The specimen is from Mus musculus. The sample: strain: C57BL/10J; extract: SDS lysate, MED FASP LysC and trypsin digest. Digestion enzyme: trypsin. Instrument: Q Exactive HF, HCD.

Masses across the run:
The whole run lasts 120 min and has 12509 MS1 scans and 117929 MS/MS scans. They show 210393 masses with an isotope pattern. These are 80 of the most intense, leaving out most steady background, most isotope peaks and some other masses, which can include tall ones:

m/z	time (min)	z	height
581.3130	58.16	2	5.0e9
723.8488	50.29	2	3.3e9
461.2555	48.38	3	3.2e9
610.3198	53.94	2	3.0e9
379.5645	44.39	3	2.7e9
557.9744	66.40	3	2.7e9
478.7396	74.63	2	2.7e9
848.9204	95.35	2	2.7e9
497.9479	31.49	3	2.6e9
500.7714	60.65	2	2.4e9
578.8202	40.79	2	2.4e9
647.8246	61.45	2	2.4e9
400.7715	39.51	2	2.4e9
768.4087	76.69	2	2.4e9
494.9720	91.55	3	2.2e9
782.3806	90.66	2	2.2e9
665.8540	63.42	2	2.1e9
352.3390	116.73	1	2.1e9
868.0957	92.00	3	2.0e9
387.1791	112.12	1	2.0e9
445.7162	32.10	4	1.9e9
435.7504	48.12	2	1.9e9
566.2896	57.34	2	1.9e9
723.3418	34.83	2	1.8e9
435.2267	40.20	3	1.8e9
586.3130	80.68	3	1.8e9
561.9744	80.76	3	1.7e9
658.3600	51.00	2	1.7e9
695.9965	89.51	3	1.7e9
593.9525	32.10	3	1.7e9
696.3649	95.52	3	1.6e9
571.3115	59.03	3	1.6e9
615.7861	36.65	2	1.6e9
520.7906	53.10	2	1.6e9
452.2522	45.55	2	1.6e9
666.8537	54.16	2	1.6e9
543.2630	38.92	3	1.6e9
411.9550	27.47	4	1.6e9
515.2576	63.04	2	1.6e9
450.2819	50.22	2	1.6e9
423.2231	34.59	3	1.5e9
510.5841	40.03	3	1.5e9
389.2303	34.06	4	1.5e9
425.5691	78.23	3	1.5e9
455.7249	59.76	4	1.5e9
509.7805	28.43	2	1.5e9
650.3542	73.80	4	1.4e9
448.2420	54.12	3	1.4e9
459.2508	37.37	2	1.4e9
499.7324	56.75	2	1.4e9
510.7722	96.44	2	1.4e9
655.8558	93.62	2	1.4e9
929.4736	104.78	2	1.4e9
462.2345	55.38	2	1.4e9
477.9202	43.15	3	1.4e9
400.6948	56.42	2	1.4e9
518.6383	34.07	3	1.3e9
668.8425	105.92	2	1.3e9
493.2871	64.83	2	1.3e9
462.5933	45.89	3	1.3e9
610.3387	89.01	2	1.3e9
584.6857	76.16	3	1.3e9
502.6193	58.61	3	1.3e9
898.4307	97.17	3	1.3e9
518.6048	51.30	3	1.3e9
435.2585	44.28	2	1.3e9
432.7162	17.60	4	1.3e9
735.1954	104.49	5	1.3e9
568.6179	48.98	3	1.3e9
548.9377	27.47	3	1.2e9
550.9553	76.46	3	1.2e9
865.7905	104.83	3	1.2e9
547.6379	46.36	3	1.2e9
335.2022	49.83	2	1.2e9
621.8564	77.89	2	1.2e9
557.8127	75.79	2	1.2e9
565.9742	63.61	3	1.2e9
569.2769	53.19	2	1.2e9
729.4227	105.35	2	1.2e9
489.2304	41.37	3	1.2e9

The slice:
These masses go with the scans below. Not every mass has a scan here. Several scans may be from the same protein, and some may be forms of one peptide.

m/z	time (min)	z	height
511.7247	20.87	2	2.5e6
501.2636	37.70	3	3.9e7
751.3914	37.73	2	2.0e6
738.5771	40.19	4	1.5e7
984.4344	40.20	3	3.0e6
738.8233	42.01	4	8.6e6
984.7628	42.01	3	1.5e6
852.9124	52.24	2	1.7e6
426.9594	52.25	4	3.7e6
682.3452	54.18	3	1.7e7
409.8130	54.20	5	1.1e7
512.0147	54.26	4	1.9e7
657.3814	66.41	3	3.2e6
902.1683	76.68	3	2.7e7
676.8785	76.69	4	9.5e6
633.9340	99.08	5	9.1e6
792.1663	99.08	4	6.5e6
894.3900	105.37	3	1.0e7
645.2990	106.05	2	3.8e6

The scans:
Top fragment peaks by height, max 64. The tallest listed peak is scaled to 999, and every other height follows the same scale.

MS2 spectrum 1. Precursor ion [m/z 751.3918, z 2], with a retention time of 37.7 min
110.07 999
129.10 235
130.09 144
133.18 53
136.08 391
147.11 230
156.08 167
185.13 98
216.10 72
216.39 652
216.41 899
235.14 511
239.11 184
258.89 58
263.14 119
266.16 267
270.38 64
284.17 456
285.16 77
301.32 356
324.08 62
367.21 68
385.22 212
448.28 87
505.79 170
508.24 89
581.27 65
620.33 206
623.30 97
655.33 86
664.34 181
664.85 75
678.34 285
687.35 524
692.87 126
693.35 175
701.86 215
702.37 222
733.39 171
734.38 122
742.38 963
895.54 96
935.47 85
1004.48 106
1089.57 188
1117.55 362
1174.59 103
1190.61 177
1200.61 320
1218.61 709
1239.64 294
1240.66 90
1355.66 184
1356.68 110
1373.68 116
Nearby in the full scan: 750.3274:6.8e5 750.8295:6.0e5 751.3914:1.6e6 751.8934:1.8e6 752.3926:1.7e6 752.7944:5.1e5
Best match: VYGGDDRIGALTHK (99%)
Source protein: Hydroxyacylglutathione hydrolase, mitochondrial (Hagh, Q99KB8)
Peaks accounted for:
y1	147.11
y2	284.17
y3	385.22
y8	895.54
y8++	448.28
y9++	505.79
y12	1239.64
y12++	620.33
y13++	701.86
b2	263.14
b10	1004.48
b11	1117.55
b12	1218.61
b13	1355.66
b13++	678.34
y1-H2O	129.10
y1-NH3	130.09
y2-H2O	266.16
y3-H2O	367.21
y13-NH3++	693.35
b12-H2O	1200.61
a2	235.14
a11	1089.57
a12	1190.61
precursor-H2O++	742.38
internal AL	185.13
internal TH	239.11
imm H	110.07
imm Y	136.08
y13++ 13C	702.37

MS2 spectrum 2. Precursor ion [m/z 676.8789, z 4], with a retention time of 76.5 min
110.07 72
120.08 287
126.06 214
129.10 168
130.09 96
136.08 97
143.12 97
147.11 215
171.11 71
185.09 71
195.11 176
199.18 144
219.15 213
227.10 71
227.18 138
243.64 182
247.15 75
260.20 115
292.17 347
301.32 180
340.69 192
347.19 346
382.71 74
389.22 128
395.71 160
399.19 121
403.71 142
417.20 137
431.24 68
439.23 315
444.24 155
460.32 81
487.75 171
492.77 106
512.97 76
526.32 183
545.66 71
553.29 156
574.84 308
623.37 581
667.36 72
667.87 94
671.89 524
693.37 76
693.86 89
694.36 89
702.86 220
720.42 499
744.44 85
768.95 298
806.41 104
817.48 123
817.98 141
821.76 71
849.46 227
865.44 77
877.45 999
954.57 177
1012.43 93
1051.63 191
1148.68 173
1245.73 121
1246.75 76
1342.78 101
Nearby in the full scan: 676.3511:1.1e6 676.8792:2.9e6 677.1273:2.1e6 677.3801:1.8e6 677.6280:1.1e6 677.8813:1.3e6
Best match: [Acetyl]-AAPEPARAAPPPPPPPPPPLGADRVVK (99%)
Source protein: Serine/threonine-protein phosphatase 2B catalytic subunit beta isoform (Ppp3cb, P48453)
Peaks accounted for:
y1	147.11
y7	744.44
y9	954.57
y10	1051.63
y10++	526.32
y11	1148.68
y11++	574.84
y12	1245.73
y12++	623.37
y13	1342.78
y13++	671.89
y14++	720.42
y15++	768.95
y15+++	512.97
y16++	817.48
b2	185.09
b8	806.41
b8++	403.71
b9	877.45
b9++	439.23
b10++	487.75
y1-H2O	129.10
y1-NH3	130.09
a9	849.46
internal LG-CO	143.12
internal LG	171.11
internal PP	195.11
internal PE	227.10
internal PPP	292.17
internal PPPP	389.22
y16++ 13C	817.98

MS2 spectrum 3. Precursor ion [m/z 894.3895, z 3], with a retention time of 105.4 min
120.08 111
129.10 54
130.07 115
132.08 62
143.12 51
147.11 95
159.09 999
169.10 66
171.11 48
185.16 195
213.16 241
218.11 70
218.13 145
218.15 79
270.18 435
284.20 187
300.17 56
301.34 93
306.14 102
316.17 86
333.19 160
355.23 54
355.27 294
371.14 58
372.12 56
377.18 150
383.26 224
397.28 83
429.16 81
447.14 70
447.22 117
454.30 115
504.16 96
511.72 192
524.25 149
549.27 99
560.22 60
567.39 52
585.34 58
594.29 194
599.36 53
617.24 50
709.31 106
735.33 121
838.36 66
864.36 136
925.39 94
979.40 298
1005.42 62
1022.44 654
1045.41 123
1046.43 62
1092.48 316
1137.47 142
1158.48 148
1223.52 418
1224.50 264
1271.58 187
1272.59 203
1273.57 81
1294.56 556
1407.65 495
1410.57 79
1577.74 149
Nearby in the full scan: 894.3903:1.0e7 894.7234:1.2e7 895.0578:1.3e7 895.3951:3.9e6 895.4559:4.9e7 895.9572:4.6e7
Best match: EPPAFGPMCDLLWSDPSEDFGNEK (99%)
Source protein: Serine/threonine-protein phosphatase 2B catalytic subunit beta isoform (Ppp3cb, P48453)
Peaks accounted for:
y1	147.11
y4	447.22
y5	594.29
y6	709.31
y7	838.36
y8	925.39
y9	1022.44
y9++	511.72
y10	1137.47
y11	1224.50
y12	1410.57
b10	1045.41
b11	1158.48
b12	1271.58
y1-H2O	129.10
y9-NH3	1005.42
b3-H2O	306.14
b4-H2O	377.18
b5-H2O	524.25
internal PAF	316.17
internal DPSE	429.16
internal PMCD	447.14
internal PMCDL	560.22
imm F	120.08
imm W	159.09
b12 13C	1272.59

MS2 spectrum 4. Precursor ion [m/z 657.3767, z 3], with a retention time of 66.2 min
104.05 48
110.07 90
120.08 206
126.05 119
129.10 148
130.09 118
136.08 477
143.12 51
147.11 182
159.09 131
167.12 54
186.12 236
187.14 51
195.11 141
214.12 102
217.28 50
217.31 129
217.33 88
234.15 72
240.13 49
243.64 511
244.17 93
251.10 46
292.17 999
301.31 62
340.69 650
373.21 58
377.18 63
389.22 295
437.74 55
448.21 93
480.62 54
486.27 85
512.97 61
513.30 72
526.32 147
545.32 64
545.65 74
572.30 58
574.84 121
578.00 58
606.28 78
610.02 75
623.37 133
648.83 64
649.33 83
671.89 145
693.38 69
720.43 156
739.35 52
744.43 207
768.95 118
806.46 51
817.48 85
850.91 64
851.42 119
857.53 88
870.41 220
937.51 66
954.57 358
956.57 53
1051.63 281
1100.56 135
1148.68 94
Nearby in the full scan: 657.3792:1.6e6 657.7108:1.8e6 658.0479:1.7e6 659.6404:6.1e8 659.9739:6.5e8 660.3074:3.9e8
Compared with scan 2, the neutral mass is about 734.38 Da lighter. Shared peaks include that scan's y10++, y11, y11++, y12++, y13++, y14++, y15++ and y16++.
Best match: AAPPPPPPPPPPLGADRVVK (99%)
Source protein: Serine/threonine-protein phosphatase 2B catalytic subunit beta isoform (Ppp3cb, P48453)
Peaks accounted for:
y1	147.11
y7	744.43
y8	857.53
y9	954.57
y10	1051.63
y10++	526.32
y11	1148.68
y11++	574.84
y12++	623.37
y13++	671.89
y14++	720.43
y15++	768.95
y16++	817.48
y18+++	610.02
b3	240.13
y1-H2O	129.10
y1-NH3	130.09
internal PPP	292.17
internal PPPP	389.22
internal PPPPP	486.27
Probable co-eluting peptide: NVYMLATTVSSK, charge 2, m/z 657.34; its peaks: b2 214.12, y2 234.15, b3 377.18, y7 693.38, y8 806.46, y10 1100.56

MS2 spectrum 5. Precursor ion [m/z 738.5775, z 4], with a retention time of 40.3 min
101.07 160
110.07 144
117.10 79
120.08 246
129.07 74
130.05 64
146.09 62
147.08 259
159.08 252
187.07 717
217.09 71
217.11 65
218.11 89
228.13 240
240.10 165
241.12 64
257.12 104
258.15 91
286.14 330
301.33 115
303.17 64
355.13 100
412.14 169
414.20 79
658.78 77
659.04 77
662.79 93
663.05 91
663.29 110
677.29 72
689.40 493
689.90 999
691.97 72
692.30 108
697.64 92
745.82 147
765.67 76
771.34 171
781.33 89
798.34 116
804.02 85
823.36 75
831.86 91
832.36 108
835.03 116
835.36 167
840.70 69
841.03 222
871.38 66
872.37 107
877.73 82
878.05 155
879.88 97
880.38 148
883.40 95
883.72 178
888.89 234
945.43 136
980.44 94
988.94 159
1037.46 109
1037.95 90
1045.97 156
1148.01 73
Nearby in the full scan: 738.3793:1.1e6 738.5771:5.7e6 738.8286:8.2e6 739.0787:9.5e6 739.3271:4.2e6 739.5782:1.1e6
Best match: DAVQQDGFNSLNTAHTTENHGTGNHSAQ (99%)
Source protein: Serine/threonine-protein phosphatase 2B catalytic subunit beta isoform (Ppp3cb, P48453)
Peaks accounted for:
y1	147.08
y2	218.11
y8	771.34
y13++	677.29
y14++	745.82
y15++	781.33
y16++	831.86
y17++	888.89
y18++	945.43
y19++	988.94
y20++	1045.97
y20+++	697.64
y22++	1148.01
y22+++	765.67
y23+++	804.02
b2	187.07
b3	286.14
b4	414.20
y1-H2O	129.07
y1-NH3	130.05
y16-NH3++	823.36
y17-H2O++	879.88
y17-NH3++	880.38
y19-NH3++	980.44
y20-NH3++	1037.46
a2	159.08
a3	258.15
internal VQ	228.13
internal QQ	257.12
imm Q	101.07
imm H	110.07
imm F	120.08
y16++ 13C	832.36

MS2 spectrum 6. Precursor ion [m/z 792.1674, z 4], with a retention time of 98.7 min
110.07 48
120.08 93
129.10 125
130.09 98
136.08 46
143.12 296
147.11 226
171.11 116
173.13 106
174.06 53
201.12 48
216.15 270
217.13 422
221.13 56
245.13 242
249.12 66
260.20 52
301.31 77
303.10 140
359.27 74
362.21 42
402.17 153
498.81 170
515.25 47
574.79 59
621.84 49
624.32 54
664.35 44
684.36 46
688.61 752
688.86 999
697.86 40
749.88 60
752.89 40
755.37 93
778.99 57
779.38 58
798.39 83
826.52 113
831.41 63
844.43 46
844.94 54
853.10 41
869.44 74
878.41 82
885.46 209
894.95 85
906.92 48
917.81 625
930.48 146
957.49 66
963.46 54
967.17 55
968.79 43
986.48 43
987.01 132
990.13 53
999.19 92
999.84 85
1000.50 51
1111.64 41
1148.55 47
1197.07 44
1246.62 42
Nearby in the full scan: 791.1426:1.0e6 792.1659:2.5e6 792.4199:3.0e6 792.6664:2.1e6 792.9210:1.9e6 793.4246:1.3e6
Best match: AVPFPPTHRLTSEEVFDMDGIPRVDVLK (90%)
Source protein: Serine/threonine-protein phosphatase 2B catalytic subunit beta isoform (Ppp3cb, P48453)
Peaks accounted for:
y1	147.11
y2	260.20
y3	359.27
y7	826.52
y9++	498.81
y10	1111.64
y11++	621.84
y13++	752.89
y22+++	853.10
y23+++	885.46
y24+++	917.81
y26+++	999.19
b2	171.11
y1-H2O	129.10
y1-NH3	130.09
a2	143.12
imm H	110.07
imm F	120.08

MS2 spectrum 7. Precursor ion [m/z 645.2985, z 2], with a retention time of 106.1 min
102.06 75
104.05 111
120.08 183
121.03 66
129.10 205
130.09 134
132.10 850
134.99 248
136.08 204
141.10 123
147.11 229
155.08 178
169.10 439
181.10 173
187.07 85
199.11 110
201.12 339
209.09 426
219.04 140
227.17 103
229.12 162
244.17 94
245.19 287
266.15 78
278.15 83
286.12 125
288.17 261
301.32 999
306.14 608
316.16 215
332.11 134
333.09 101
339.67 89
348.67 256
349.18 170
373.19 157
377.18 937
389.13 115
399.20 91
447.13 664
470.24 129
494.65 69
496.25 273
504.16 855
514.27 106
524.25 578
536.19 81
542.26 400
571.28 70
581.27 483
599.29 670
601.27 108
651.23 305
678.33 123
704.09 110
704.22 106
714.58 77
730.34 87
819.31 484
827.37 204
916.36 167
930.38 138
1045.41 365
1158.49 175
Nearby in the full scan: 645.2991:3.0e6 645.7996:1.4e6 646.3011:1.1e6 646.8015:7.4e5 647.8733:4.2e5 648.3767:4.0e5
Best match: EPPAFGPMCDLL (99%)
Source protein: Serine/threonine-protein phosphatase 2B catalytic subunit beta isoform (Ppp3cb, P48453)
Peaks accounted for:
y1	132.10
y2	245.19
b5	542.26
b6	599.29
b8	827.37
b9	930.38
b10	1045.41
b11	1158.49
y2-H2O	227.17
y7-H2O	730.34
b2-H2O	209.09
b3-H2O	306.14
b4-H2O	377.18
b5-H2O	524.25
b6-H2O	581.27
b7-H2O	678.33
a1	102.06
a2	199.11
a6	571.28
internal PA-CO	141.10
internal GP	155.08
internal PA	169.10
internal DL-CO	201.12
internal CD	219.04
internal DL	229.12
internal PPA	266.15
internal GPM	286.12
internal PAF	316.16
internal PMC	332.11
internal PAFG	373.19
internal GPMC	389.13
internal PMCD	447.13
internal PPAFG	470.24
imm M	104.05
imm F	120.08

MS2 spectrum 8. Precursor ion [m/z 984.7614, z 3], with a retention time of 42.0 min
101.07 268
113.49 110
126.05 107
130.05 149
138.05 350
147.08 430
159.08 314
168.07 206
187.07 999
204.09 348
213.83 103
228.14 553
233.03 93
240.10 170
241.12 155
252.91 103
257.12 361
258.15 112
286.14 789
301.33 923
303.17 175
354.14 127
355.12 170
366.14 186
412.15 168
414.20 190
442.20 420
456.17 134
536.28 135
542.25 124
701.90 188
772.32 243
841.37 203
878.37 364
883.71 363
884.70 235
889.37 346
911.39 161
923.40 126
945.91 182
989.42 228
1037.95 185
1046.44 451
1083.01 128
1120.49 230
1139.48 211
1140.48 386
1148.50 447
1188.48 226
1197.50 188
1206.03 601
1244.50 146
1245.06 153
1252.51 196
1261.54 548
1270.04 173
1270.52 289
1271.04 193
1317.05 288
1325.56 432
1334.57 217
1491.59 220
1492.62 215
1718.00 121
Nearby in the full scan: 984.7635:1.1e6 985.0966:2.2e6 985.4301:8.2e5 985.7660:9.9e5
Compared with scan 5, this peptide measures about 0.98 Da heavier. Recurring here: that scan's b2, b3, b4 and y1. Moved by the same mass, divided by the ion's charge: scan 5's y8 to 772.32, y17++ to 889.37, y18++ to 945.91, y19++ to 989.42, y20++ to 1046.44.
Best match: DAVQQDGFNSLNTAHTTENHGTGN[Deamidated]HSAQ (75%) or DAVQQDGFNSLN[Deamidated]TAHTTENHGTGNHSAQ (5%) or something unlisted (20%)
Positional isomers that this scan does not fully resolve.
Source protein: Serine/threonine-protein phosphatase 2B catalytic subunit beta isoform (Ppp3cb, P48453), if the peptide is right
Peaks accounted for under the best match:
y1	147.08
y4	442.20
y8	772.32
y14	1491.59
y17++	889.37
y18++	945.91
y19++	989.42
y20++	1046.44
y22++	1148.50
y23++	1206.03
y24++	1270.04
b2	187.07
b3	286.14
b4	414.20
b5	542.25
y1-NH3	130.05
y20-NH3++	1037.95
y22-H2O++	1139.48
y23-NH3++	1197.50
y24-NH3++	1261.54
y25-NH3++	1325.56
b16-H2O++	841.37
a2	159.08
a3	258.15
internal VQ	228.14
internal QQ	257.12
imm Q	101.07

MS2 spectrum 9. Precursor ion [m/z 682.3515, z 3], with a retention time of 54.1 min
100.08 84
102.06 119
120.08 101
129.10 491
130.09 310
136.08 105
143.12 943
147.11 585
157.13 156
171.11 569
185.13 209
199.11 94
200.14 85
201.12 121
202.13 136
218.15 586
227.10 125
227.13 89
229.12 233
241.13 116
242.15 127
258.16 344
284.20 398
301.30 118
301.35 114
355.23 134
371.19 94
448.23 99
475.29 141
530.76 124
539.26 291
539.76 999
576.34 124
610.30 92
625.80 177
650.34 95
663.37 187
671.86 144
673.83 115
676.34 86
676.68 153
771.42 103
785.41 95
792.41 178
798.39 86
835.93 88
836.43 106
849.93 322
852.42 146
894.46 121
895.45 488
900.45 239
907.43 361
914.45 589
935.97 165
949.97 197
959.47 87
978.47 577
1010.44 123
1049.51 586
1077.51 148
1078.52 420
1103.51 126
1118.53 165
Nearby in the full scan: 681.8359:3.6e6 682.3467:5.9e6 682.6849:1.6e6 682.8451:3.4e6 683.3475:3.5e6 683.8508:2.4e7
Best match: AIRGFSPPHRICSFEEAK (90%)
Source protein: Serine/threonine-protein phosphatase 2B catalytic subunit beta isoform (Ppp3cb, P48453)
Peaks accounted for:
y1	147.11
y2	218.15
y10++	610.30
b2	185.13
b14++	785.41
b15++	849.93
b16++	914.45
b17++	949.97
y1-H2O	129.10
y1-NH3	130.09
y2-H2O	200.14
y2-NH3	201.12
a2	157.13
precursor-NH3+++	676.68
internal RGFS	448.23
imm E	102.06
imm F	120.08

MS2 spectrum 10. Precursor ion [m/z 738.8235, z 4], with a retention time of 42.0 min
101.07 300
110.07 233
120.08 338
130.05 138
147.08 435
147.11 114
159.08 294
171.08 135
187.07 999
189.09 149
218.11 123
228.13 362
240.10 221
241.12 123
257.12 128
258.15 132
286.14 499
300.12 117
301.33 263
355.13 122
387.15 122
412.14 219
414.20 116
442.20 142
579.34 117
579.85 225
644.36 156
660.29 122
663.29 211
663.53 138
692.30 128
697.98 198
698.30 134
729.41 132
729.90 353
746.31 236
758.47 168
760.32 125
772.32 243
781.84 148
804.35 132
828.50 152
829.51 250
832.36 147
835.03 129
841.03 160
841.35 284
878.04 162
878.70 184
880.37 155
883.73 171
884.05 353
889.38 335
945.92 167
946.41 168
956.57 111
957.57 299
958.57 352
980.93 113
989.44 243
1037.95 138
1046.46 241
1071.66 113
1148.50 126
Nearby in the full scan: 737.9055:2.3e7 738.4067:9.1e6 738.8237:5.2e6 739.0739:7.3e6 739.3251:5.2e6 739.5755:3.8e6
Compared with scan 5, this peptide measures about 0.98 Da heavier. Recurring here: scan 5's b2, b3, b4, y1 and y2. Shifted by that mass, divided by the ion's charge: scan 5's y8 to 772.32, y14++ to 746.31, y15++ to 781.84, y16++ to 832.36, y17++ to 889.38.
Best match: DAVQQDGFNSLNTAHTTENHGTGN[Deamidated]HSAQ (90%)
Source protein: Serine/threonine-protein phosphatase 2B catalytic subunit beta isoform (Ppp3cb, P48453)
Peaks accounted for:
y1	147.08
y2	218.11
y4	442.20
y8	772.32
y14++	746.31
y15++	781.84
y16++	832.36
y17++	889.38
y18++	945.92
y19++	989.44
y20++	1046.46
y20+++	697.98
y22++	1148.50
y23+++	804.35
b2	187.07
b3	286.14
b4	414.20
y1-NH3	130.05
y17-H2O++	880.37
y19-NH3++	980.93
y20-NH3++	1037.95
a2	159.08
a3	258.15
internal VQ	228.13
internal QQ	257.12
imm Q	101.07
imm H	110.07
imm F	120.08

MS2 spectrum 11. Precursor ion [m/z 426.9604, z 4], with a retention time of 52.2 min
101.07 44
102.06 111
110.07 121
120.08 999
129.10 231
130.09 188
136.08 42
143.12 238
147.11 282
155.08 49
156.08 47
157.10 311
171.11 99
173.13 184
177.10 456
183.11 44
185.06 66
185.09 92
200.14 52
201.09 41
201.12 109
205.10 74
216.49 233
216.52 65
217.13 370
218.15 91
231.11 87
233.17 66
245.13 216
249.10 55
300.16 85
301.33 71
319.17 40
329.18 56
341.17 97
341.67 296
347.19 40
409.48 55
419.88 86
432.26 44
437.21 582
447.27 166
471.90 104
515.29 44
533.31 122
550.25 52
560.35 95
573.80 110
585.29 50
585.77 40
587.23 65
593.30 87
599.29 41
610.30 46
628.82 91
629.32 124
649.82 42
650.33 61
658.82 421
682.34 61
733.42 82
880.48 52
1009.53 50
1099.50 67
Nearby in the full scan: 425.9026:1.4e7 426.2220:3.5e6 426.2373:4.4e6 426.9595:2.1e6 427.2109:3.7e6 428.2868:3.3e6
Compared with scan 9, the neutral mass is about 340.22 Da lighter. The peaks in common include scan 9's y1, y2 and y10++.
Best match: GFSPPHRICSFEEAK (99%)
Source protein: Serine/threonine-protein phosphatase 2B catalytic subunit beta isoform (Ppp3cb, P48453)
Peaks accounted for:
y1	147.11
y2	218.15
y3	347.19
y10++	610.30
y11++	658.82
y12+++	471.90
b2	205.10
y1-H2O	129.10
y1-NH3	130.09
y2-H2O	200.14
y2-NH3	201.12
y3-H2O	329.18
y11-H2O++	649.82
a2	177.10
imm E	102.06
imm H	110.07
imm F	120.08
y11-H2O++ 13C	650.33

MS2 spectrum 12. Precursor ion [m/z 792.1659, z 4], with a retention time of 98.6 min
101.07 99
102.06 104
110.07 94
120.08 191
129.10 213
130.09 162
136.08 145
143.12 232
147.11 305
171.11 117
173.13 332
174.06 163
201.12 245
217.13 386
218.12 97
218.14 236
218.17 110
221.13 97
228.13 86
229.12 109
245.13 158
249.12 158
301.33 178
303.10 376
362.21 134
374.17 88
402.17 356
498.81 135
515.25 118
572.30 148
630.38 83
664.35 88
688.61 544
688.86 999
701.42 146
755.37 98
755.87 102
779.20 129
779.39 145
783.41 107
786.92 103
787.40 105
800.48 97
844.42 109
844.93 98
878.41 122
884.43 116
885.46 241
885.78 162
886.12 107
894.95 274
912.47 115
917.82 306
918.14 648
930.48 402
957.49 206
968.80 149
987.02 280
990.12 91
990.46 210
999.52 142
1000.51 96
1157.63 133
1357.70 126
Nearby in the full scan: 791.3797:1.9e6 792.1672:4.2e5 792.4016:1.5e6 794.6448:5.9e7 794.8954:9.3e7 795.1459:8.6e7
The same precursor as scan 6 and at about the same time. The peaks in common include scan 6's b2, y1, y9++, y23+++ and y24+++.
Best match: AVPFPPTHRLTSEEVFDMDGIPRVDVLK (60%) or something unlisted (40%)
Source protein: Serine/threonine-protein phosphatase 2B catalytic subunit beta isoform (Ppp3cb, P48453), if the peptide is right
Peaks accounted for:
y1	147.11
y9++	498.81
y23+++	885.46
y24+++	917.82
b2	171.11
y1-H2O	129.10
y1-NH3	130.09
a2	143.12
imm E	102.06
imm H	110.07
imm F	120.08
y24+++ 13C	918.14

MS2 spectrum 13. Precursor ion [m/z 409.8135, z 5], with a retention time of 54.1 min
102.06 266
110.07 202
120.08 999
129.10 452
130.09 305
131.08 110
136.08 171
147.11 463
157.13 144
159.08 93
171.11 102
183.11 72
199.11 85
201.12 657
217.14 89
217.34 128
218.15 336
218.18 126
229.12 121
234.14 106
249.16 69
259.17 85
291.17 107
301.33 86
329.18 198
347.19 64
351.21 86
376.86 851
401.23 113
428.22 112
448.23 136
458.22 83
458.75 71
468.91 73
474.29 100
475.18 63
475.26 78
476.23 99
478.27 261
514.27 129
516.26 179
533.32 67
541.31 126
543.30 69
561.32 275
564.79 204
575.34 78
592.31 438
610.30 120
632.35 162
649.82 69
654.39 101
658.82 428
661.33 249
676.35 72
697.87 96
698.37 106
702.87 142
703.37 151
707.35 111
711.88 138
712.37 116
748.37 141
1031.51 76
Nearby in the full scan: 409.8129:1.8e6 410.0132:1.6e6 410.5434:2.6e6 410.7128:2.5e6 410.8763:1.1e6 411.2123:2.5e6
The same neutral mass as scan 9, in a different charge state and at about the same time. The peaks in common include scan 9's y1, y2 and y10++.
Best match: AIRGFSPPHRICSFEEAK (90%)
Source protein: Serine/threonine-protein phosphatase 2B catalytic subunit beta isoform (Ppp3cb, P48453)
Peaks accounted for:
y1	147.11
y2	218.15
y3	347.19
y4	476.23
y10++	610.30
y11++	658.82
y12++	707.35
b6	632.35
b13++	711.88
y1-H2O	129.10
y1-NH3	130.09
y2-NH3	201.12
y3-H2O	329.18
y4-H2O	458.22
y11-H2O++	649.82
b13-H2O++	702.87
a2	157.13
internal RGFS	448.23
imm E	102.06
imm H	110.07
imm F	120.08
b13-H2O++ 13C	703.37
Probable co-eluting peptide: TPDDFLLHGSK, charge 3, m/z 410.54; its peaks: b2 199.11, y2 234.14, y3 291.17, y4 428.22, y5 541.31, y6 654.39

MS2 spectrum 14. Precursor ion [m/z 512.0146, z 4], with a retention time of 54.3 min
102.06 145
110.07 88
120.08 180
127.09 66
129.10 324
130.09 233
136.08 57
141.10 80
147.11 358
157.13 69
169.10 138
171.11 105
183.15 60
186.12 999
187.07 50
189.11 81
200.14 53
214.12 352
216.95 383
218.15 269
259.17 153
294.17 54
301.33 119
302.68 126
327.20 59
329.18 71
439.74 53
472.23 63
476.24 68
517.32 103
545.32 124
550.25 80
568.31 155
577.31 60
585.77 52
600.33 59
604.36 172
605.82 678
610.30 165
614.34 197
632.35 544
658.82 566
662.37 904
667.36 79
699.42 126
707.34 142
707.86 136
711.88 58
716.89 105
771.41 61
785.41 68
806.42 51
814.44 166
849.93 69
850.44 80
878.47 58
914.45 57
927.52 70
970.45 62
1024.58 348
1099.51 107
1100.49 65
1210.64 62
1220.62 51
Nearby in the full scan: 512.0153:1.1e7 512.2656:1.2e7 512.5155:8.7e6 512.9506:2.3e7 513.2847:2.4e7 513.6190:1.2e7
The same neutral mass as scan 13, in a different charge state and at about the same time. The peaks in common include that scan's b6, b13++, y1, y2, y4, y10++, y11++ and y12++.
Best match: AIRGFSPPHRICSFEEAK (99%)
Source protein: Serine/threonine-protein phosphatase 2B catalytic subunit beta isoform (Ppp3cb, P48453)
Peaks accounted for:
y1	147.11
y2	218.15
y4	476.24
y10++	610.30
y11++	658.82
y12++	707.34
b5	545.32
b6	632.35
b13++	711.88
b14++	785.41
b15++	849.93
b16++	914.45
y1-H2O	129.10
y1-NH3	130.09
y2-H2O	200.14
y3-H2O	329.18
b6-H2O	614.34
a2	157.13
a5	517.32
a6	604.36
imm E	102.06
imm H	110.07
imm F	120.08

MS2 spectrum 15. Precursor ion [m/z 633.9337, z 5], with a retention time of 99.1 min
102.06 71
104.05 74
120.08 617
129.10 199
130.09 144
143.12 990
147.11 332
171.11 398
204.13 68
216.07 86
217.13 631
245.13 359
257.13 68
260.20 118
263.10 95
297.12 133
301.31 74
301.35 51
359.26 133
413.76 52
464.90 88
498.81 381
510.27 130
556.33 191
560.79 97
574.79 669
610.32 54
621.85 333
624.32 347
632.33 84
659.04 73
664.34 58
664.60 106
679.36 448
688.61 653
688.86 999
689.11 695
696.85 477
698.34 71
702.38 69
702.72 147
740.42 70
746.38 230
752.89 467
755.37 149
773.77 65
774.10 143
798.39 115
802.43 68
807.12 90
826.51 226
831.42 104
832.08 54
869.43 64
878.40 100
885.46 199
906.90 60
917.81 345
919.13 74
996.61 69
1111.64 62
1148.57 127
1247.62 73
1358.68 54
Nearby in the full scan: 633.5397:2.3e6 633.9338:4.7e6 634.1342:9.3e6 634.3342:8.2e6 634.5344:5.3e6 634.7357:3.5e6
Same neutral mass as scan 6, in a different charge state and at about the same time. The peaks in common include that scan's y3, y7, y9++, y10, y11++, y13++, y23+++ and y24+++.
Best match: AVPFPPTHRLTSEEVFDMDGIPRVDVLK (90%)
Source protein: Serine/threonine-protein phosphatase 2B catalytic subunit beta isoform (Ppp3cb, P48453)
Peaks accounted for:
y1	147.11
y2	260.20
y3	359.26
y7	826.51
y7++	413.76
y9	996.61
y9++	498.81
y10	1111.64
y10++	556.33
y11++	621.85
y12++	679.36
y13++	752.89
y14++	802.43
y23+++	885.46
y24+++	917.81
b2	171.11
y1-H2O	129.10
y1-NH3	130.09
a2	143.12
internal PF-CO	217.13
internal PF	245.13
internal FD	263.10
imm E	102.06
imm M	104.05
imm F	120.08

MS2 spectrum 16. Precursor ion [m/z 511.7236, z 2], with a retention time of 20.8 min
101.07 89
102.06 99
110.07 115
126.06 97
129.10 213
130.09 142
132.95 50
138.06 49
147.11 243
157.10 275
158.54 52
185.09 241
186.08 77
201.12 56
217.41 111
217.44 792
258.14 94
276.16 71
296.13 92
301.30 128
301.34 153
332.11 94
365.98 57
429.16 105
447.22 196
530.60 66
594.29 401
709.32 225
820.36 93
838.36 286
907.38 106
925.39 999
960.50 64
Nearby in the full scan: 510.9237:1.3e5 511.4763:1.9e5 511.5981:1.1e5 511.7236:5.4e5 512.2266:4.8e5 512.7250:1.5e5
Compared with scan 3, the neutral mass is about 1658.71 Da lighter. The peaks in common include scan 3's y1, y4, y5, y6, y7 and y8.
Best match: PSEDFGNEK (99%)
Source protein: Serine/threonine-protein phosphatase 2B catalytic subunit beta isoform (Ppp3cb, P48453)
Peaks accounted for:
y1	147.11
y2	276.16
y4	447.22
y5	594.29
y6	709.32
y7	838.36
y8	925.39
b2	185.09
b4	429.16
y1-H2O	129.10
y1-NH3	130.09
y2-H2O	258.14
y8-H2O	907.38
b3-H2O	296.13
a2	157.10
internal SED	332.11
imm E	102.06

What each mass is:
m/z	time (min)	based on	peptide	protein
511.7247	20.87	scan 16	PSEDFGNEK	Ppp3cb
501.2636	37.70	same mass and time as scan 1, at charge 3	VYGGDDRIGALTHK	Hagh
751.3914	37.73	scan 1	VYGGDDRIGALTHK	Hagh
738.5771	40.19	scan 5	DAVQQDGFNSLNTAHTTENHGTGNHSAQ	Ppp3cb
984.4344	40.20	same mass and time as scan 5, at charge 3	DAVQQDGFNSLNTAHTTENHGTGNHSAQ	Ppp3cb
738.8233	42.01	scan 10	DAVQQDGFNSLNTAHTTENHGTGN[Deamidated]HSAQ	Ppp3cb
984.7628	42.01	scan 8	DAVQQDGFNSLNTAHTTENHGTGN[Deamidated]HSAQ (uncertain)	Ppp3cb, if the peptide is right
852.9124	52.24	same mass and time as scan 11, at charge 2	GFSPPHRICSFEEAK	Ppp3cb
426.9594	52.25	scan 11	GFSPPHRICSFEEAK	Ppp3cb
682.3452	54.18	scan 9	AIRGFSPPHRICSFEEAK	Ppp3cb
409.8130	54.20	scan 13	AIRGFSPPHRICSFEEAK	Ppp3cb
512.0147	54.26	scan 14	AIRGFSPPHRICSFEEAK	Ppp3cb
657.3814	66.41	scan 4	AAPPPPPPPPPPLGADRVVK	Ppp3cb
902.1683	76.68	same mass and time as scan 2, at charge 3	[Acetyl]-AAPEPARAAPPPPPPPPPPLGADRVVK	Ppp3cb
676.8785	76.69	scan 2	[Acetyl]-AAPEPARAAPPPPPPPPPPLGADRVVK	Ppp3cb
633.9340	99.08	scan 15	AVPFPPTHRLTSEEVFDMDGIPRVDVLK	Ppp3cb
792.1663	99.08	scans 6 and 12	AVPFPPTHRLTSEEVFDMDGIPRVDVLK	Ppp3cb
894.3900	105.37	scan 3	EPPAFGPMCDLLWSDPSEDFGNEK	Ppp3cb
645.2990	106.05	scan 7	EPPAFGPMCDLL	Ppp3cb

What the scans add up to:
- Scans 2, 3, 4, 5, 6, 7, 9, 10, 11, 13, 14, 15 and 16: 9 peptides of Serine/threonine-protein phosphatase 2B catalytic subunit beta isoform (Ppp3cb, P48453). These scans cover residues 2-56, 229-252, 467-484 and 498-525 of its 525 residues. Scans 8 and 12 may belong here too.